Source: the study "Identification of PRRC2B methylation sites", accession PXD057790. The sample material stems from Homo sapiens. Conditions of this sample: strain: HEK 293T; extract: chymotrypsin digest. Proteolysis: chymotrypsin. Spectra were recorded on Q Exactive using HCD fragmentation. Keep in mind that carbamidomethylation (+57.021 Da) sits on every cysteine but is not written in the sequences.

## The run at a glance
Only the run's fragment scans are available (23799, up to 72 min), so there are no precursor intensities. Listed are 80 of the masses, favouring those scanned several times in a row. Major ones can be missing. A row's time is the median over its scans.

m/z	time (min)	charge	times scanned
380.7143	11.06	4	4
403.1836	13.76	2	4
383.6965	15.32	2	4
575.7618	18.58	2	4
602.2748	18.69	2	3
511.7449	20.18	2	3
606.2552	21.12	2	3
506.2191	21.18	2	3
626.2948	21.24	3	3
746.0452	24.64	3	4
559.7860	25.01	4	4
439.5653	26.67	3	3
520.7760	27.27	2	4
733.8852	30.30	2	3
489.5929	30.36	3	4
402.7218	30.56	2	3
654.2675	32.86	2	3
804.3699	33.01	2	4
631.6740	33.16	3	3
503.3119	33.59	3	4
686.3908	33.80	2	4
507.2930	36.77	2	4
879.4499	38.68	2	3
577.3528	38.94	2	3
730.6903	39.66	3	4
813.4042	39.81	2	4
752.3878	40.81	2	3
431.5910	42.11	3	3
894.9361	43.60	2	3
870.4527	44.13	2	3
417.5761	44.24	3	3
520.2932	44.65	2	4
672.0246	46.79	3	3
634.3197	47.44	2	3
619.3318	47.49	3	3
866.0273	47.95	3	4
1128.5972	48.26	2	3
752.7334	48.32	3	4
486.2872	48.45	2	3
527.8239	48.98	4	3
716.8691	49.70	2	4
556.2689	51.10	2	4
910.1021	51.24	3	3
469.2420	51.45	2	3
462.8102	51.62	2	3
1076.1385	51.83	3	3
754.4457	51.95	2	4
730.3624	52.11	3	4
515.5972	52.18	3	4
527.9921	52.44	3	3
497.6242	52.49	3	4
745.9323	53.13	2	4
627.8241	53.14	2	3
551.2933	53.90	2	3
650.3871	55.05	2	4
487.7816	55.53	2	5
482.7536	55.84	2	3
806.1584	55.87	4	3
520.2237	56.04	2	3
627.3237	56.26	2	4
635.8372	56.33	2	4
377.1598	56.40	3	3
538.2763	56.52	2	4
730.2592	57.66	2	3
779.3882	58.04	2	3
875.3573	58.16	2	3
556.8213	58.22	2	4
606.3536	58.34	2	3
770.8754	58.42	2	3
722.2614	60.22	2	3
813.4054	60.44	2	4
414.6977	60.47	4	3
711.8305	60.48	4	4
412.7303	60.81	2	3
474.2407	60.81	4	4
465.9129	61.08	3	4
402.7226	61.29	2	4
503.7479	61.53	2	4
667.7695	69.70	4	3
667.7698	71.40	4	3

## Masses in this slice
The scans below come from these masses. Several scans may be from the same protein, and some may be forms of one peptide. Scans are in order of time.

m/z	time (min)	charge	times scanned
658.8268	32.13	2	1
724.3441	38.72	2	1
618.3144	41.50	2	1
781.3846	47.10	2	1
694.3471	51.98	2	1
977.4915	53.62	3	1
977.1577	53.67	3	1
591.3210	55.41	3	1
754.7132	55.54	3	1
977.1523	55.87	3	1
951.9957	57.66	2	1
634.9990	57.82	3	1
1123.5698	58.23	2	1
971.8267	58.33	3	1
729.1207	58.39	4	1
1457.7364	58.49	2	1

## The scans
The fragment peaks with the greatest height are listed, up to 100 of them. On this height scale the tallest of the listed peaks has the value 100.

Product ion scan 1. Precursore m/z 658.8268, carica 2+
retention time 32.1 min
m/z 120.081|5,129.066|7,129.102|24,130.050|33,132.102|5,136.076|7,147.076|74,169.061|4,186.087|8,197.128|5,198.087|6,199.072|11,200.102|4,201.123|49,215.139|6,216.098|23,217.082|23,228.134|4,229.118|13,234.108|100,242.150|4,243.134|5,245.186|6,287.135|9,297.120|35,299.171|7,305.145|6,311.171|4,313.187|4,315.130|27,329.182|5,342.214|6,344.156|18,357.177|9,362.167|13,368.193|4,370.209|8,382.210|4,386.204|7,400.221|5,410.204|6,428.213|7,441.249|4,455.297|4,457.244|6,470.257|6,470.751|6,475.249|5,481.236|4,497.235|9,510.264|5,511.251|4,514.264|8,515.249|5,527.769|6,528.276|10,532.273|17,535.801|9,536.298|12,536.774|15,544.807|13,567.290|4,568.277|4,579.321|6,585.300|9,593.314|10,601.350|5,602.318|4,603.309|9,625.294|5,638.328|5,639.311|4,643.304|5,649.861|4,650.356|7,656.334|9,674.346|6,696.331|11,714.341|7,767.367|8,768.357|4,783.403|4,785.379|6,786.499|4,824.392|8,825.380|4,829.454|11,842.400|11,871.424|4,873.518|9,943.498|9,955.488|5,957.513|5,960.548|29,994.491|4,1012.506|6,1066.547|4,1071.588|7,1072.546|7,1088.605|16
Matched peaks: y1 at 147.076, y2 at 234.108, y3 at 305.145, y4 at 362.167, y5 at 475.249, y6 at 532.273, y7 at 603.309, y8 at 674.346, b3 at 315.130, b4 at 428.213, b5 at 515.249, b6 at 643.304, b7 at 714.341, b8 at 785.379, b9 at 842.400, b10 at 955.488, b11 at 1012.506, y1-H2O at 129.066, y1-NH3 at 130.050, y2-H2O at 216.098, y2-NH3 at 217.082, y4-H2O at 344.156, y5-H2O at 457.244, y6-H2O at 514.264, y7-H2O at 585.300, y8-H2O at 656.334, y10-H2O at 871.424, b2-H2O at 169.061, b3-H2O at 297.120, b4-H2O at 410.204, b5-H2O at 497.235, b6-H2O at 625.294, b7-H2O at 696.331, b8-H2O at 767.367, b8-NH3 at 768.357, b9-H2O at 824.392, b9-NH3 at 825.380, b11-H2O at 994.491, a3 at 287.135, a4 at 400.221, internal GQ at 186.087, internal QA at 200.102, internal LS at 201.123, internal GLG at 228.134, internal QL at 242.150, internal GQL at 299.171, internal QLS-H2O at 311.171, internal AAGL at 313.187, internal QLS at 329.182, internal GQLS at 386.204
Peptide: EGQLSQAAGLGASQ 0.99

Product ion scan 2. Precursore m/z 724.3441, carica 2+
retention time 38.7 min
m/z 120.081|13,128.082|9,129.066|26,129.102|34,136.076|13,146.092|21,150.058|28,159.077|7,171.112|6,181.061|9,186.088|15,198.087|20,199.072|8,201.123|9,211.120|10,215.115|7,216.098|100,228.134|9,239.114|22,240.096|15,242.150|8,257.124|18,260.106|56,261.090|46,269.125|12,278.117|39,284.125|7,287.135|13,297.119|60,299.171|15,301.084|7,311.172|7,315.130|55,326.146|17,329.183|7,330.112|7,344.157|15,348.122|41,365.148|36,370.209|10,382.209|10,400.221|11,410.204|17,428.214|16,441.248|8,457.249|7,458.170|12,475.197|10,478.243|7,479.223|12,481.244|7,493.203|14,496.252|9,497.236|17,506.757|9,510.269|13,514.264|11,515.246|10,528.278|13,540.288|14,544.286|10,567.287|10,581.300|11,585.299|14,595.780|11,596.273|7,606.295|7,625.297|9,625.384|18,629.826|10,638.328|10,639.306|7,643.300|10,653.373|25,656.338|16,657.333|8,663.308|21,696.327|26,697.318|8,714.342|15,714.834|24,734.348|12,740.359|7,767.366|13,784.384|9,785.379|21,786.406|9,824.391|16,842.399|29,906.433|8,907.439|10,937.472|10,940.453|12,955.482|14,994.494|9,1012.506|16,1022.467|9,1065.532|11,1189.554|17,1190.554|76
Compared with scan 1, this peptide measures about 131.03 Da heavier. Recurring here: that scan's b4, b5, b6, b7, b8, b9, b10 and b11. Moved by the same mass: that scan's y1 to 278.117 (y2 here), y2 to 365.148 (y3 here), y4 to 493.203 (y5 here), y5 to 606.295 (y6 here), y6 to 663.308 (y7 here).
Matched peaks: y1 at 150.058, y2 at 278.117, y3 at 365.148, y5 at 493.203, y6 at 606.295, y7 at 663.308, y8 at 734.348, b3 at 315.130, b4 at 428.214, b5 at 515.246, b6 at 643.300, b7 at 714.342, b8 at 785.379, b9 at 842.399, b10 at 955.482, b11 at 1012.506, y2-H2O at 260.106, y2-NH3 at 261.090, y3-NH3 at 348.122, y5-H2O at 475.197, b3-H2O at 297.119, b4-H2O at 410.204, b5-H2O at 497.236, b6-H2O at 625.297, b7-H2O at 696.327, b7-NH3 at 697.318, b8-H2O at 767.366, b9-H2O at 824.391, b10-H2O at 937.472, b11-H2O at 994.494, b12-H2O at 1065.532, a2 at 159.077, a3 at 287.135, a4 at 400.221, internal GAS-H2O at 198.087, internal GAS at 216.098, internal GLG at 228.134, internal AGL at 242.150, internal GQL at 299.171, internal QLS-H2O at 311.172, internal QLS at 329.183, internal GASQ at 344.157
Peptide: EGQLSQAAGLGASQM 0.99

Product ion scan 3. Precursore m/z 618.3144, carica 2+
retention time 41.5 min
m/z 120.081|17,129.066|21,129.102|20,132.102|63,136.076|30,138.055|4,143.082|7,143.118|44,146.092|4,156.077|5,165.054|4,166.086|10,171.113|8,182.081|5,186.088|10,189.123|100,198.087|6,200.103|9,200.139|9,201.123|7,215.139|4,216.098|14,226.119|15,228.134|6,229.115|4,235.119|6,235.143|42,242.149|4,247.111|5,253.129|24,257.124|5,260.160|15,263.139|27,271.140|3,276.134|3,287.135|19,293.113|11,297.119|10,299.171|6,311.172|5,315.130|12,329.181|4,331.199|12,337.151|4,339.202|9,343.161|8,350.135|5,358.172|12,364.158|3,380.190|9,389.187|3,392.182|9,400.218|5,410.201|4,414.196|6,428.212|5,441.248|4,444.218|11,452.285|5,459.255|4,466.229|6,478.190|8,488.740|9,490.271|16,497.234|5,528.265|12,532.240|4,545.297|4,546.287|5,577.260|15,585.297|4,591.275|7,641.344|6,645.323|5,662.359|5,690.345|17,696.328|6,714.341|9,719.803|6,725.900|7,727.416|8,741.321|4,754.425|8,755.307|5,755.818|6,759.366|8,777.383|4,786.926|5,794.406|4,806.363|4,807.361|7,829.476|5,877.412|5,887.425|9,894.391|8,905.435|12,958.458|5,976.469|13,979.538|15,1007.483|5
Matched peaks: y1 at 132.102, y2 at 189.123, y3 at 260.160, y4 at 331.199, y5 at 459.255, y6 at 546.287, b2 at 263.139, b3 at 392.182, b5 at 577.260, b6 at 690.345, b7 at 777.383, b8 at 905.435, b9 at 976.469, y2-H2O at 171.113, y3-H2O at 242.149, b7-H2O at 759.366, b8-H2O at 887.425, b9-H2O at 958.458, a2 at 235.143, internal AAG at 200.103, internal QAA at 271.140, internal SQA at 287.135, internal EGQ-H2O at 297.119, internal GQL at 299.171, internal QLS-H2O at 311.172, internal EGQ at 315.130, internal QLS at 329.181, internal YEG at 350.135, internal SQAA at 358.172, internal LSQA at 400.218, internal EGQL at 428.212, internal YEGQ at 478.190, imm Y at 136.076
Peptide: VYEGQLSQAAGL 0.99

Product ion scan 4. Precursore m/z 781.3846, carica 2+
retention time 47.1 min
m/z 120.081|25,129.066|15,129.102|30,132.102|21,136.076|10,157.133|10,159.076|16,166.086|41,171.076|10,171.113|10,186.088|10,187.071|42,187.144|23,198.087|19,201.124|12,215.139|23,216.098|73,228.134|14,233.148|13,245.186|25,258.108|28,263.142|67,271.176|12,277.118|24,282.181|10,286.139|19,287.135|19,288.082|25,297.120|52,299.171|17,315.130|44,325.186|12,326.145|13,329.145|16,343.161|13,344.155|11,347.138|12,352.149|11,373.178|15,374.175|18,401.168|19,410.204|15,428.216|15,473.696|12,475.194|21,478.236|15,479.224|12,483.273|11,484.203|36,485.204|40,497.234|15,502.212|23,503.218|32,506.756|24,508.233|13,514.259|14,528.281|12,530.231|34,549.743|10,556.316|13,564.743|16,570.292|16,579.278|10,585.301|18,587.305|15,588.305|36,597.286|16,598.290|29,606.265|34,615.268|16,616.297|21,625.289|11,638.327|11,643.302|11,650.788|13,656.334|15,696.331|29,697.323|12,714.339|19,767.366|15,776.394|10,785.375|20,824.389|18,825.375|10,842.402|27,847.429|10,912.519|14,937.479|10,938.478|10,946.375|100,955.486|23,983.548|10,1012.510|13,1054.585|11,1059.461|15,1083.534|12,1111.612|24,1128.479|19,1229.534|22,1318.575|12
Matched peaks: y1 at 132.102, y2 at 263.142, y4 at 478.236, y8 at 776.394, y9 at 847.429, b2 at 187.071, b3 at 315.130, b4 at 428.216, b6 at 643.302, b7 at 714.339, b8 at 785.375, b9 at 842.402, b10 at 955.486, b11 at 1012.510, b12 at 1083.534, y3-NH3 at 374.175, b3-H2O at 297.120, b4-H2O at 410.204, b5-H2O at 497.234, b6-H2O at 625.289, b7-H2O at 696.331, b7-NH3 at 697.323, b8-H2O at 767.366, b9-H2O at 824.389, b9-NH3 at 825.375, b10-H2O at 937.479, a2 at 159.076, a3 at 287.135, internal GAS-H2O at 198.087, internal GAS at 216.098, internal GLG at 228.134, internal GQL at 299.171, internal GASQ at 344.155, internal SQM at 347.138, b10-H2O M+1 at 938.478
Peptide: EGQLSQAAGLGASQML via the M+1 peak 0.90

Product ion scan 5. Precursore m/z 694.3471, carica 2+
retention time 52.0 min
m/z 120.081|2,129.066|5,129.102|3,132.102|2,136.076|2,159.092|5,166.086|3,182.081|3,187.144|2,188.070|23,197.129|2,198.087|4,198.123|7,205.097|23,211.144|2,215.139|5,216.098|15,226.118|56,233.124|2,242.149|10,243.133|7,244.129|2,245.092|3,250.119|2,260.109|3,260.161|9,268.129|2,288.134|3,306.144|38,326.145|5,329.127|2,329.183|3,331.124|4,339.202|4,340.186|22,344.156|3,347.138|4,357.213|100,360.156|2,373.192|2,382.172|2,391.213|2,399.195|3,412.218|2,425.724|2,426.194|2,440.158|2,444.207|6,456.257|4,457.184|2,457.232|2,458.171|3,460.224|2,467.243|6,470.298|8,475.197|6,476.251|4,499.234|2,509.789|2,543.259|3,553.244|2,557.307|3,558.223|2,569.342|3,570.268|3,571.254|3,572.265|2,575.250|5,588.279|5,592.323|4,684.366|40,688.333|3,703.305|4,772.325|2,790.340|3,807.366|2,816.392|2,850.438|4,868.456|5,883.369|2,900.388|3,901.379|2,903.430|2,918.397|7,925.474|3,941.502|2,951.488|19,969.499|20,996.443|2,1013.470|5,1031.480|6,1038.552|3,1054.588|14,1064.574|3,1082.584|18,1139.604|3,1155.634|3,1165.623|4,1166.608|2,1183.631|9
Matched peaks: y1 at 132.102, y2 at 260.161, y3 at 357.213, y4 at 470.298, b2 at 129.066, b3 at 216.098, b4 at 344.156, b5 at 475.197, b6 at 588.279, b7 at 703.305, b8 at 790.340, b9 at 918.397, b10 at 1031.480, y2-H2O at 242.149, y2-NH3 at 243.133, y3-H2O at 339.202, y3-NH3 at 340.186, b3-H2O at 198.087, b4-H2O at 326.145, b5-H2O at 457.184, b5-NH3 at 458.171, b6-H2O at 570.268, b6-NH3 at 571.254, b8-H2O at 772.325, b9-H2O at 900.388, b9-NH3 at 901.379, b10-H2O at 1013.470, internal SQM-H2O at 329.127, internal SQL at 329.183, internal DSQ at 331.124, internal SQM at 347.138, internal MLD at 360.156, internal QML at 373.192, internal LDSQ at 444.207, internal SQML at 460.224
Peptide: GASQMLDSQLPQL 0.99

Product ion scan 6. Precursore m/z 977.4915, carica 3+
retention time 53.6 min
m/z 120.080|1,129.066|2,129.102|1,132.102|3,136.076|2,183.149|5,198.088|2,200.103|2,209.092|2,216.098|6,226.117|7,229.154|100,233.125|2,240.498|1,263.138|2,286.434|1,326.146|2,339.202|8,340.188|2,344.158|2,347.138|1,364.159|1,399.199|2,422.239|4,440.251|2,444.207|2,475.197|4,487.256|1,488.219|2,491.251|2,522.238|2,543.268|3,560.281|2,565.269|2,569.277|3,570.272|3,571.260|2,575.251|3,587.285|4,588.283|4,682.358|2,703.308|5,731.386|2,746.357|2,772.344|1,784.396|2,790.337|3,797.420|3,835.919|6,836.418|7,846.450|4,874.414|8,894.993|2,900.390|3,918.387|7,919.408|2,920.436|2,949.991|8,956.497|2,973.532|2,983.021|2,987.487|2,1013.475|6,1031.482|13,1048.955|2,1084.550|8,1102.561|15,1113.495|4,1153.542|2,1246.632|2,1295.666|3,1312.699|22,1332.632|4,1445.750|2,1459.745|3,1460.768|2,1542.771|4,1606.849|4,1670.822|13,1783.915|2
Matched peaks: y1 at 132.102, y2 at 229.154, y10 at 1102.561, y12 at 1312.699, y13 at 1459.745, y17^2 at 949.991, b2 at 129.066, b3 at 216.098, b4 at 344.158, b5 at 475.197, b6 at 588.283, b7 at 703.308, b8 at 790.337, b10 at 1031.482, y3-H2O at 339.202, y3-NH3 at 340.188, y10-H2O at 1084.550, y10-NH3^2 at 543.268, y12-NH3 at 1295.666, y14-H2O at 1542.771, y16-H2O at 1783.915, b3-H2O at 198.088, b4-H2O at 326.146, b6-H2O at 570.272, b9-H2O at 900.390, b10-H2O at 1013.475, a6 at 560.281, internal PQ at 226.117, internal SQM at 347.138, internal PQLT at 440.251, internal LDSQ at 444.207, internal QMLD at 488.219, internal PQLTM[+15.9949] at 587.285, imm Y at 136.076
Peptide: GASQMLDSQLPQLTM[+15.9949]PLPRYGSGQQPL via the M+1 peak 0.99

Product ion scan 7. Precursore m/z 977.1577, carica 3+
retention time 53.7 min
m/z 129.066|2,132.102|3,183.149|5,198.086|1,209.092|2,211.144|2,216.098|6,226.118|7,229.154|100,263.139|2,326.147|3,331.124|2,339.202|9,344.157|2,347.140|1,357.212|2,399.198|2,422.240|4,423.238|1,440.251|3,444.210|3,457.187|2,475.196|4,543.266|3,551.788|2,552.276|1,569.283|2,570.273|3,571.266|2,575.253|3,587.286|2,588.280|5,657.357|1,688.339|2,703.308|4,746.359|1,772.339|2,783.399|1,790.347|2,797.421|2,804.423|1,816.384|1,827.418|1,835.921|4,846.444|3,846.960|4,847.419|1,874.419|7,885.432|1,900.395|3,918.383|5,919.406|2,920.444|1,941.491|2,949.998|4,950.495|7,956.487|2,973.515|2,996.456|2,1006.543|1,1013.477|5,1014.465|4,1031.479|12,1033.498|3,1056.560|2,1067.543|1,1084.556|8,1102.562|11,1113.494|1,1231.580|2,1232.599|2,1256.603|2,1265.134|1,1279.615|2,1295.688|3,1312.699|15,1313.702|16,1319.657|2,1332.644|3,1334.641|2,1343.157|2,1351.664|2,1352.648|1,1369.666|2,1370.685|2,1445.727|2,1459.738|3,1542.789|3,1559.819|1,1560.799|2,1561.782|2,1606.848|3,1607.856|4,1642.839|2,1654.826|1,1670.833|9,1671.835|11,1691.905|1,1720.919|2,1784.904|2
Compared with scan 5, the neutral mass is about 1541.77 Da heavier. Recurring here: that scan's b4, b5, b6, b7, b8, b9, b10 and y1.
Matched peaks: y1 at 132.102, y2 at 229.154, y3 at 357.212, y10 at 1102.562, y10^2 at 551.788, y12 at 1312.699, y13 at 1459.738, y14 at 1560.799, y17^2 at 949.998, y18^2 at 1006.543, b2 at 129.066, b3 at 216.098, b4 at 344.157, b5 at 475.196, b6 at 588.280, b7 at 703.308, b8 at 790.347, b9 at 918.383, b10 at 1031.479, b12 at 1256.603, b13 at 1369.666, y2-H2O at 211.144, y3-H2O at 339.202, y10-H2O at 1084.556, y10-NH3^2 at 543.266, y12-NH3 at 1295.688, y14-H2O at 1542.789, y16-NH3 at 1784.904, y17-NH3^2 at 941.491, b3-H2O at 198.086, b4-H2O at 326.147, b5-H2O at 457.187, b6-H2O at 570.273, b8-H2O at 772.339, b9-H2O at 900.395, b10-H2O at 1013.477, b10-NH3 at 1014.465, b13-H2O at 1351.664, b13-NH3 at 1352.648, internal PQ at 226.118, internal DSQ at 331.124, internal SQM at 347.140, internal PQLT at 440.251, internal LDSQ at 444.210, internal PQLTM[+15.9949] at 587.286, y17^2 M+1 at 950.495, y12 M+1 at 1313.702
Peptide: GASQMLDSQLPQLTM[+15.9949]PLPRYGSGQQPL 0.99

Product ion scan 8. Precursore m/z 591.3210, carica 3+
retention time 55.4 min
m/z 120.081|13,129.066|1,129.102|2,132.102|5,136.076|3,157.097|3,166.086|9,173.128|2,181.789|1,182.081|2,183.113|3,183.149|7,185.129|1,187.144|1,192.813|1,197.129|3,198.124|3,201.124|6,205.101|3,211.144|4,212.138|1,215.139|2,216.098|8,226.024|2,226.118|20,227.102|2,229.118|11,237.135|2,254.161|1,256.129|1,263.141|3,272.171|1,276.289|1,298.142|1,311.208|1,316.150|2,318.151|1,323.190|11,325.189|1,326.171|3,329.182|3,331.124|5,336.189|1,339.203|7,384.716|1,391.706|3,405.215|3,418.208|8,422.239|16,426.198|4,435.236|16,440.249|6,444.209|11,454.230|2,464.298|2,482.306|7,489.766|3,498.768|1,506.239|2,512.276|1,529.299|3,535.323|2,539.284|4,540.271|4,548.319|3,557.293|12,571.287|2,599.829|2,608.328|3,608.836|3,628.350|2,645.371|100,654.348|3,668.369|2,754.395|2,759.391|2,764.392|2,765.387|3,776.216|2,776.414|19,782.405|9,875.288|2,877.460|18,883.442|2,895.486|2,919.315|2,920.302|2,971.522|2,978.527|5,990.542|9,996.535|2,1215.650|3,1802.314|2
Matched peaks: y1 at 182.081, y3 at 435.236, y4 at 548.319, y5 at 645.371, y5^2 at 323.190, y6 at 776.414, y7 at 877.460, y8 at 990.542, y10 at 1215.650, y10^2 at 608.328, b2 at 229.118, b3 at 316.150, b4 at 444.209, b5 at 557.293, b6 at 654.348, b7 at 782.405, b8 at 895.486, b9 at 996.535, y3-NH3 at 418.208, y5-NH3 at 628.350, y6-NH3 at 759.391, b3-H2O at 298.142, b4-H2O at 426.198, b5-H2O at 539.284, b5-NH3 at 540.271, b7-H2O at 764.392, b9-H2O at 978.527, a2 at 201.124, a5 at 529.299, internal LP-CO at 183.149, internal LT-CO at 187.144, internal LT-H2O at 197.129, internal PQ-CO at 198.124, internal LP at 211.144, internal LT at 215.139, internal SQ at 216.098, internal PQ at 226.118, internal PR at 254.161, internal SQL at 329.182, internal DSQ at 331.124, internal QLP at 339.203, internal PQLT at 440.249, internal PLPR at 464.298, internal PQLTM at 571.287, imm Y at 136.076
Peptide: LDSQLPQLTMPLPRY 0.99

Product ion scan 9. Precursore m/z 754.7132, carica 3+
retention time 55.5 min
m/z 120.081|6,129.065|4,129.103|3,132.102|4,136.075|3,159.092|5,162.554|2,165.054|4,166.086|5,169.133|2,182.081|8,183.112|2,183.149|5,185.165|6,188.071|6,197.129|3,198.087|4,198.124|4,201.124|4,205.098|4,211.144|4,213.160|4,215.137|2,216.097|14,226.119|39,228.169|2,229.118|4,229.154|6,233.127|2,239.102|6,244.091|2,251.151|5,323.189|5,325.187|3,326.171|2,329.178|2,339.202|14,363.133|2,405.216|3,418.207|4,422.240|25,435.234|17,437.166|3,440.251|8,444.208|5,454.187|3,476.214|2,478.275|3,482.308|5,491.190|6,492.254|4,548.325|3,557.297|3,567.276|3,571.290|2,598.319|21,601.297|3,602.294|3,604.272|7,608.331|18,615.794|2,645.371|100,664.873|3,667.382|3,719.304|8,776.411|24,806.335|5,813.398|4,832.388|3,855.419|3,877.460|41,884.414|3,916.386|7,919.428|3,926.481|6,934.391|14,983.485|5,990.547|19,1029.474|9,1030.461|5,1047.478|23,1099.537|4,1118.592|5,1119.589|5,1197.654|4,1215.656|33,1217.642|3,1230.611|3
Against scan 7, this peptide measures about 667.33 Da lighter. The peaks in common include scan 7's b2 and b3. Shifted by that mass: scan 7's y10 to 435.234 (y3 here), y12 to 645.371 (y5 here).
Matched peaks: y1 at 182.081, y3 at 435.234, y4 at 548.325, y5 at 645.371, y5^2 at 323.189, y6 at 776.411, y7 at 877.460, y8 at 990.547, y9 at 1118.592, y10 at 1215.656, y10^2 at 608.331, y11^2 at 664.873, b2 at 129.065, b3 at 216.097, b5 at 491.190, b6 at 604.272, b7 at 719.304, b8 at 806.335, b9 at 934.391, b10 at 1047.478, y3-NH3 at 418.207, y10-H2O at 1197.654, b3-H2O at 198.087, b9-H2O at 916.386, b10-H2O at 1029.474, b10-NH3 at 1030.461, internal LP-CO at 183.149, internal LT-H2O at 197.129, internal PQ-CO at 198.124, internal LD-CO at 201.124, internal LP at 211.144, internal LT at 215.137, internal PQ at 226.119, internal LD at 229.118, internal QLP at 339.202, internal SQM[+15.9949] at 363.133, internal PQLT at 440.251, internal LDSQ at 444.208, internal SQM[+15.9949]L at 476.214, internal PQLTM at 571.290, imm Y at 136.075, y9 M+1 at 1119.589
Peptide: GASQM[+15.9949]LDSQLPQLTMPLPRY 0.99

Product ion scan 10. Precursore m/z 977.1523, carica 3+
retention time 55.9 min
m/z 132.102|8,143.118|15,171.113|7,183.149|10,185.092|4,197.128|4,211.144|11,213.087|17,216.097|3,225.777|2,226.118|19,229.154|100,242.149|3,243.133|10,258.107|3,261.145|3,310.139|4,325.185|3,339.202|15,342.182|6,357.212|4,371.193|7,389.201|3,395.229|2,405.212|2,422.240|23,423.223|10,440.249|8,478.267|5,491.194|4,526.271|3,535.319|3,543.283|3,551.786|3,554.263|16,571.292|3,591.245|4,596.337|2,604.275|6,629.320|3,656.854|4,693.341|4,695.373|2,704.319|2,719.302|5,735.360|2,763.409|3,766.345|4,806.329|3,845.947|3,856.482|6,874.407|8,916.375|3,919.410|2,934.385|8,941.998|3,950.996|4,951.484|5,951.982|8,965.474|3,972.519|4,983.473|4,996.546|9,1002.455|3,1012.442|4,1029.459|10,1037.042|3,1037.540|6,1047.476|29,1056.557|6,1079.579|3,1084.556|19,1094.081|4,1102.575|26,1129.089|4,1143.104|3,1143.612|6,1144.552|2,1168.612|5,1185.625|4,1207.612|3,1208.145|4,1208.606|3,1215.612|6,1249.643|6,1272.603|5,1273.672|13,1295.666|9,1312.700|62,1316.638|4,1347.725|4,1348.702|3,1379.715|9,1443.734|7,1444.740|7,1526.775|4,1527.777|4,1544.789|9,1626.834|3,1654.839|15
Same precursor as scan 7, but 2 min later. A modification may sit on another residue here, which would move the fragments between the two sites. The peaks in common include scan 7's b3, y1, y2, y3, y10, y10^2 and y12.
Matched peaks: y1 at 132.102, y2 at 229.154, y3 at 357.212, y6 at 629.320, y10 at 1102.575, y10^2 at 551.786, y12 at 1312.700, y12^2 at 656.854, y13 at 1443.734, y14 at 1544.789, y17^2 at 941.998, b3 at 216.097, b5 at 491.194, b6 at 604.275, b7 at 719.302, b8 at 806.329, b9 at 934.385, b10 at 1047.476, b12 at 1272.603, y2-H2O at 211.144, y3-H2O at 339.202, y10-H2O at 1084.556, y12-NH3 at 1295.666, y14-H2O at 1526.775, y14-NH3 at 1527.777, b9-H2O at 916.375, b10-CH4SO at 983.473, b10-H2O at 1029.459, internal PQ at 226.118, internal QL at 242.149, internal MPL at 342.182, internal PQLT at 440.249, internal PQLTM at 571.292, y13 M+1 at 1444.740
Peptide: GASQM[+15.9949]LDSQLPQLTMPLPRYGSGQQPL 0.99

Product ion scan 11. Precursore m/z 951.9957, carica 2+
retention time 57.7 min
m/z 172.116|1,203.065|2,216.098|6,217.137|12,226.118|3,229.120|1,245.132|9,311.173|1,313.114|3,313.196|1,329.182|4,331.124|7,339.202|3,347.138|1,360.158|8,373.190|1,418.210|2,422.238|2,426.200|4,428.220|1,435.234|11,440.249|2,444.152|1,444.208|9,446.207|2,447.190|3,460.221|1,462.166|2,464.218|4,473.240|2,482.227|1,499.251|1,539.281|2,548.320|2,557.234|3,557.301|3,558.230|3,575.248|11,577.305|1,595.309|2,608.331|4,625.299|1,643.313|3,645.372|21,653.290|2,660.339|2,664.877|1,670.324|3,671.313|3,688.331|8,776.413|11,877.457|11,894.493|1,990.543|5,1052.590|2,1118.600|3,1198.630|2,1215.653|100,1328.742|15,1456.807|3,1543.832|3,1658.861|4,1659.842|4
Relative to scan 8, the neutral mass is about 131.04 Da heavier. Shared peaks include that scan's y3, y4, y5, y6, y7, y8, y10 and y10^2. Moved by the same mass: scan 8's b2 to 360.158 (b3 here), b3 to 447.190 (b4 here), b4 to 575.248 (b5 here), b5 to 688.331 (b6 here).
Matched peaks: y3 at 435.234, y4 at 548.320, y5 at 645.372, y6 at 776.413, y7 at 877.457, y8 at 990.543, y9 at 1118.600, y10 at 1215.653, y10^2 at 608.331, y11 at 1328.742, y11^2 at 664.877, y12 at 1456.807, y13 at 1543.832, y14 at 1658.861, b2 at 245.132, b3 at 360.158, b4 at 447.190, b5 at 575.248, b6 at 688.331, y3-NH3 at 418.210, y10-NH3 at 1198.630, b5-H2O at 557.234, b5-NH3 at 558.230, b6-H2O at 670.324, b6-NH3 at 671.313, a2 at 217.137, a6 at 660.339, internal DS at 203.065, internal SQ at 216.098, internal PQ at 226.118, internal LD at 229.120, internal SQL-H2O at 311.173, internal DSQ-H2O at 313.114, internal SQL at 329.182, internal DSQ at 331.124, internal QLP at 339.202, internal PQLT at 440.249, internal LDSQ at 444.208
Peptide: MLDSQLPQLTMPLPRY 0.99

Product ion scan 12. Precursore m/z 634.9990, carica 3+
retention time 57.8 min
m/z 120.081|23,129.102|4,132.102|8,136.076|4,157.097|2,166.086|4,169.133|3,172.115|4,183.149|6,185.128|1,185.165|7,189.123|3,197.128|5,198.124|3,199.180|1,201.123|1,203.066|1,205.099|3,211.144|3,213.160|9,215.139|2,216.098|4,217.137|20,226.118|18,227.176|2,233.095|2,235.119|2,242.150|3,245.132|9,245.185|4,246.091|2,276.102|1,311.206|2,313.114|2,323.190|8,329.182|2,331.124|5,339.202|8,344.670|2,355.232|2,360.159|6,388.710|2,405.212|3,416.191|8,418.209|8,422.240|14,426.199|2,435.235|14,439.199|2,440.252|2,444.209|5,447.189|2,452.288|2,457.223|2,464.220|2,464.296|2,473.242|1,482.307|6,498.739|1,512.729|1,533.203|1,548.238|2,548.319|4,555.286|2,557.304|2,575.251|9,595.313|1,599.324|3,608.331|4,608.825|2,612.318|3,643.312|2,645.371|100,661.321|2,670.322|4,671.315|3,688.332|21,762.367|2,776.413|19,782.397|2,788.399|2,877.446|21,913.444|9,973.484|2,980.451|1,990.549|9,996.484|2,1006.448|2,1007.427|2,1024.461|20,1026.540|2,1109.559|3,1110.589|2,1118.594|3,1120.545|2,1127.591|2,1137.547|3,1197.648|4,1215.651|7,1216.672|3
The same neutral mass as scan 11, in a different charge state and at about the same time. The peaks in common include scan 11's y3, y4, y5, y6, y8, y9, y10 and y10^2.
Matched peaks: y3 at 435.235, y4 at 548.319, y5 at 645.371, y5^2 at 323.190, y6 at 776.413, y6^2 at 388.710, y8 at 990.549, y9 at 1118.594, y10 at 1215.651, y10^2 at 608.331, b2 at 245.132, b3 at 360.159, b4 at 447.189, b5 at 575.251, b6 at 688.332, b8 at 913.444, b9 at 1026.540, y3-NH3 at 418.209, y10-H2O at 1197.648, y10-H2O^2 at 599.324, b6-H2O at 670.322, b6-NH3 at 671.315, b10-H2O at 1109.559, a2 at 217.137, internal LP-CO at 183.149, internal LT-H2O at 197.128, internal PQ-CO at 198.124, internal DS at 203.066, internal TM-CO at 205.099, internal LP at 211.144, internal LT at 215.139, internal SQ at 216.098, internal PQ at 226.118, internal TM at 233.095, internal QL at 242.150, internal DSQ-H2O at 313.114, internal SQL at 329.182, internal DSQ at 331.124, internal QLP at 339.202, internal PQLT at 440.252, internal LDSQ at 444.209, internal LPQL at 452.288, internal PLPR at 464.296, imm Y at 136.076
Peptide: MLDSQLPQLTMPLPRY 0.99

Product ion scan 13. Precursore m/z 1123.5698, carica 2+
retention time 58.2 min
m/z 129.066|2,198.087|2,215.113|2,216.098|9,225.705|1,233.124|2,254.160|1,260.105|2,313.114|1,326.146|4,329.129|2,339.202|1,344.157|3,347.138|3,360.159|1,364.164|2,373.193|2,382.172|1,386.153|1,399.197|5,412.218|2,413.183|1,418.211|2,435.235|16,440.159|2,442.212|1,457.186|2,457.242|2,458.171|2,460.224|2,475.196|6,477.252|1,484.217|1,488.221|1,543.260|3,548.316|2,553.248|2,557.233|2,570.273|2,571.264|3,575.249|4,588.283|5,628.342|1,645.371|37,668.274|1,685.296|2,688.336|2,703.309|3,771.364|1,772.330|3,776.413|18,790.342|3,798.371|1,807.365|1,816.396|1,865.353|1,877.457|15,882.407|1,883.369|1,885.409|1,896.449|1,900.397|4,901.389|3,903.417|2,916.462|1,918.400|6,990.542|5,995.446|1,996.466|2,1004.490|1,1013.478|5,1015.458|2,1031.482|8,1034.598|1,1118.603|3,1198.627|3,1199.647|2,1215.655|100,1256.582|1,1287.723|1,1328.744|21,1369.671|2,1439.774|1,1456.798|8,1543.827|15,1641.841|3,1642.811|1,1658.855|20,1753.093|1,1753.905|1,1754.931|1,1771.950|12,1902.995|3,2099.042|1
Against scan 9, this peptide measures about 15.99 Da lighter. The peaks in common include that scan's y3, y4, y5, y6, y7, y8, y9 and y10. Shifted by that mass: that scan's b5 to 475.196, b6 to 588.283, b7 to 703.309, b8 to 790.342, b9 to 918.400.
Matched peaks: y3 at 435.235, y4 at 548.316, y5 at 645.371, y6 at 776.413, y7 at 877.457, y8 at 990.542, y9 at 1118.603, y10 at 1215.655, y11 at 1328.744, y12 at 1456.798, y13 at 1543.827, y14 at 1658.855, y15 at 1771.950, y16 at 1902.995, b2 at 129.066, b3 at 216.098, b4 at 344.157, b5 at 475.196, b6 at 588.283, b7 at 703.309, b8 at 790.342, b9 at 918.400, b10 at 1031.482, b12 at 1256.582, b13 at 1369.671, y3-NH3 at 418.211, y5-NH3 at 628.342, y10-NH3 at 1198.627, y12-NH3 at 1439.774, y14-NH3 at 1641.841, b3-H2O at 198.087, b4-H2O at 326.146, b5-H2O at 457.186, b5-NH3 at 458.171, b6-H2O at 570.273, b7-H2O at 685.296, b8-H2O at 772.330, b10-H2O at 1013.478, internal PR at 254.160, internal QM at 260.105, internal SQM-H2O at 329.129, internal QLP at 339.202, internal SQM at 347.138, internal MLD at 360.159, internal QML at 373.193, internal SQML at 460.224, internal QMLD at 488.221
Peptide: GASQMLDSQLPQLTMPLPRY 0.99

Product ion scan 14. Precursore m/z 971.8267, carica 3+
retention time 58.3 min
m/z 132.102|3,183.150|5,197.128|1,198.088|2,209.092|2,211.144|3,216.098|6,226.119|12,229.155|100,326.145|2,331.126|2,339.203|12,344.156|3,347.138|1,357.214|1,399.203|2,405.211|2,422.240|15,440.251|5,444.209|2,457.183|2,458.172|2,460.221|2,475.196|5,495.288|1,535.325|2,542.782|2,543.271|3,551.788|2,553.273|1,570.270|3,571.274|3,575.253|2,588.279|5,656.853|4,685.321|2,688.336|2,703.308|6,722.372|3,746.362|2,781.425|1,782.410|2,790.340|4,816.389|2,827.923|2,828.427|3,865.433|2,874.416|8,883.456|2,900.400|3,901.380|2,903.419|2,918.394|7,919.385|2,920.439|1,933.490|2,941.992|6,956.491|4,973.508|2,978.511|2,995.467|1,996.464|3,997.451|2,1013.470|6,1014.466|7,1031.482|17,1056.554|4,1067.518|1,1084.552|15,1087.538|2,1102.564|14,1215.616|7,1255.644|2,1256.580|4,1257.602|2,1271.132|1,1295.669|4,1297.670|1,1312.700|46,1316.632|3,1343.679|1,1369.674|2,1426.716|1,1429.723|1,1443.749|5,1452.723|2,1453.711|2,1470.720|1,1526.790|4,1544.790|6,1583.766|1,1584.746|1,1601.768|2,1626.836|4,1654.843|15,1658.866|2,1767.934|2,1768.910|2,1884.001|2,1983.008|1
Relative to scan 10, this peptide measures about 15.98 Da lighter. Shared peaks include that scan's y3, y10, y10^2, y12, y12^2, y13, y14 and y17^2. Moved by the same mass: that scan's b8 to 790.340, b9 to 918.394, b10 to 1031.482.
Matched peaks: y1 at 132.102, y2 at 229.155, y3 at 357.214, y10 at 1102.564, y10^2 at 551.788, y12 at 1312.700, y12^2 at 656.853, y13 at 1443.749, y13^2 at 722.372, y14 at 1544.790, y17^2 at 941.992, b3 at 216.098, b4 at 344.156, b5 at 475.196, b6 at 588.279, b7 at 703.308, b8 at 790.340, b9 at 918.394, b10 at 1031.482, b12 at 1256.580, b13 at 1369.674, b14 at 1470.720, b15 at 1601.768, y2-H2O at 211.144, y3-H2O at 339.203, y10-H2O at 1084.552, y10-H2O^2 at 542.782, y10-NH3^2 at 543.271, y12-NH3 at 1295.669, y13-NH3 at 1426.716, y14-H2O at 1526.790, y16-H2O at 1767.934, y16-NH3 at 1768.910, y17-NH3^2 at 933.490, b3-H2O at 198.088, b4-H2O at 326.145, b5-H2O at 457.183, b5-NH3 at 458.172, b6-H2O at 570.270, b9-NH3 at 901.380, b10-H2O at 1013.470, b10-NH3 at 1014.466, b14-H2O at 1452.723, b14-NH3 at 1453.711, b15-H2O at 1583.766, b15-NH3 at 1584.746, internal PQ at 226.119, internal DSQ at 331.126, internal SQM at 347.138, internal PQLT at 440.251, internal LDSQ at 444.209, internal SQML at 460.221
Peptide: GASQMLDSQLPQLTMPLPRYGSGQQPL 0.99

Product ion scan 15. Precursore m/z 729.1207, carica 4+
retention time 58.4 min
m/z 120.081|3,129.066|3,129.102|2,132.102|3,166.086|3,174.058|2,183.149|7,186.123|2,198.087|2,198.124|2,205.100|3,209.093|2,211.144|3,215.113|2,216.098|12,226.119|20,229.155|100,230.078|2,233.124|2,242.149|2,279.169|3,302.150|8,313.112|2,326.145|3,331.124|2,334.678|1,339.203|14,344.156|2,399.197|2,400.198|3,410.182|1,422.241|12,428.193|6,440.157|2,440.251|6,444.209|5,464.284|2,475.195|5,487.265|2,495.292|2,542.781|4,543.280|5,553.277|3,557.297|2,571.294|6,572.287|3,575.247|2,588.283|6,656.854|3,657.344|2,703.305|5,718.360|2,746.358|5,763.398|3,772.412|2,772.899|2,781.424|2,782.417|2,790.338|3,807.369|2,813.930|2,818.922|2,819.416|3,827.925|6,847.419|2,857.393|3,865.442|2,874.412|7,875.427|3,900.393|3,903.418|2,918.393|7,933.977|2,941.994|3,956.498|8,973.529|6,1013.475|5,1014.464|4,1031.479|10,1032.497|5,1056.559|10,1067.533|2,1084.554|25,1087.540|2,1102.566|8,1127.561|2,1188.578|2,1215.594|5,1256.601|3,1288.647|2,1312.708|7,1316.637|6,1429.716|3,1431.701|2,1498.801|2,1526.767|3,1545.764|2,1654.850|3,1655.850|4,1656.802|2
Same neutral mass as scan 14, in a different charge state and at about the same time. The peaks in common include that scan's b10, b12, y1, y2, y10, y12, y12^2 and y17^2.
Matched peaks: y1 at 132.102, y2 at 229.155, y10 at 1102.566, y12 at 1312.708, y12^2 at 656.854, y14^2 at 772.899, y17^2 at 941.994, b2 at 129.066, b3 at 216.098, b4 at 344.156, b5 at 475.195, b6 at 588.283, b7 at 703.305, b8 at 790.338, b9 at 918.393, b10 at 1031.479, b12 at 1256.601, y2-H2O at 211.144, y3-H2O at 339.203, y10-H2O at 1084.554, y10-H2O^2 at 542.781, y14-H2O at 1526.767, b3-H2O at 198.087, b4-H2O at 326.145, b9-H2O at 900.393, b10-H2O at 1013.475, b10-NH3 at 1014.464, internal PQ-CO at 198.124, internal PQ at 226.119, internal QL at 242.149, internal DSQ-H2O at 313.112, internal DSQ at 331.124, internal PQLT at 440.251, internal LDSQ at 444.209, internal PQLTM at 571.294, y10-H2O^2 M+1 at 543.280
Peptide: GASQMLDSQLPQLTMPLPRYGSGQQPL 0.99

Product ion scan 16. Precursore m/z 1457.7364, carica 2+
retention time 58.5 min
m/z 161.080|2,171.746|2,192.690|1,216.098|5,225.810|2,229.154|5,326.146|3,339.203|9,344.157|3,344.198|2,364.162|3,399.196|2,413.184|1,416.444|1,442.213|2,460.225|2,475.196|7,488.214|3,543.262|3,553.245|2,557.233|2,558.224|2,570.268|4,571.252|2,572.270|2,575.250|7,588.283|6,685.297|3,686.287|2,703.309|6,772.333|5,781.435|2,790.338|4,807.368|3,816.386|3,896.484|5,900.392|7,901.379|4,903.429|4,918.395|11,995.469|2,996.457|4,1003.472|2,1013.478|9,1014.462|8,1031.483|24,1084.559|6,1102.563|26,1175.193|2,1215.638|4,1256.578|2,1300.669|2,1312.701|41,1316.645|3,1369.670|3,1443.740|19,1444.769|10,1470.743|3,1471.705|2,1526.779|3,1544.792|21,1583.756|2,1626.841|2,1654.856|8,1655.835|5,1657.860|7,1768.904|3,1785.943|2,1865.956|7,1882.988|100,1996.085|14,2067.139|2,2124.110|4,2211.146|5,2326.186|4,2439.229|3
Matched peaks: y2 at 229.154, y10 at 1102.563, y11 at 1215.638, y12 at 1312.701, y13 at 1443.740, y14 at 1544.792, y15 at 1657.860, y16 at 1785.943, y17 at 1882.988, y18 at 1996.085, y19 at 2124.110, y20 at 2211.146, y21 at 2326.186, y22 at 2439.229, b3 at 216.098, b4 at 344.157, b5 at 475.196, b6 at 588.283, b7 at 703.309, b8 at 790.338, b9 at 918.395, b10 at 1031.483, b12 at 1256.578, b13 at 1369.670, b14 at 1470.743, y3-H2O at 339.203, y10-H2O at 1084.559, y14-H2O at 1526.779, y16-NH3 at 1768.904, y17-NH3 at 1865.956, b4-H2O at 326.146, b6-H2O at 570.268, b6-NH3 at 571.252, b7-H2O at 685.297, b7-NH3 at 686.287, b8-H2O at 772.333, b9-H2O at 900.392, b9-NH3 at 901.379, b10-H2O at 1013.478, b10-NH3 at 1014.462, b15-H2O at 1583.756, internal SQML at 460.225, internal QMLD at 488.214
Peptide: GASQMLDSQLPQLTMPLPRYGSGQQPL via the M+1 peak 0.99

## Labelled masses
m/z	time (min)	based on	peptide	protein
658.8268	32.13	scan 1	EGQLSQAAGLGASQ	PRRC2B
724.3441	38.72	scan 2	EGQLSQAAGLGASQM	PRRC2B
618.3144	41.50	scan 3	VYEGQLSQAAGL	PRRC2B
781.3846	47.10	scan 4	EGQLSQAAGLGASQML via the M+1 peak	PRRC2B
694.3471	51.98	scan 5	GASQMLDSQLPQL	PRRC2B
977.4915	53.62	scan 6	GASQMLDSQLPQLTM[+15.9949]PLPRYGSGQQPL via the M+1 peak	PRRC2B
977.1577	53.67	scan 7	GASQMLDSQLPQLTM[+15.9949]PLPRYGSGQQPL	PRRC2B
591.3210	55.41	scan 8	LDSQLPQLTMPLPRY	PRRC2B
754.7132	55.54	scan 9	GASQM[+15.9949]LDSQLPQLTMPLPRY	PRRC2B
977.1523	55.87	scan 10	GASQM[+15.9949]LDSQLPQLTMPLPRYGSGQQPL	PRRC2B
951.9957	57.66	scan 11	MLDSQLPQLTMPLPRY	PRRC2B
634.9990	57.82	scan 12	MLDSQLPQLTMPLPRY	PRRC2B
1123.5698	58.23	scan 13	GASQMLDSQLPQLTMPLPRY	PRRC2B
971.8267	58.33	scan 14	GASQMLDSQLPQLTMPLPRYGSGQQPL	PRRC2B
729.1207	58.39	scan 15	GASQMLDSQLPQLTMPLPRYGSGQQPL	PRRC2B
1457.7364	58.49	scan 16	GASQMLDSQLPQLTMPLPRYGSGQQPL via the M+1 peak	PRRC2B

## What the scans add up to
- Scans 1, 2, 3, 4, 5, 6, 7, 8, 9, 10, 11, 12, 13, 14, 15 and 16: 9 peptides of Protein PRRC2B (PRRC2B, Q5JSZ5). These scans cover residues 2052-2090 of its 2229 residues.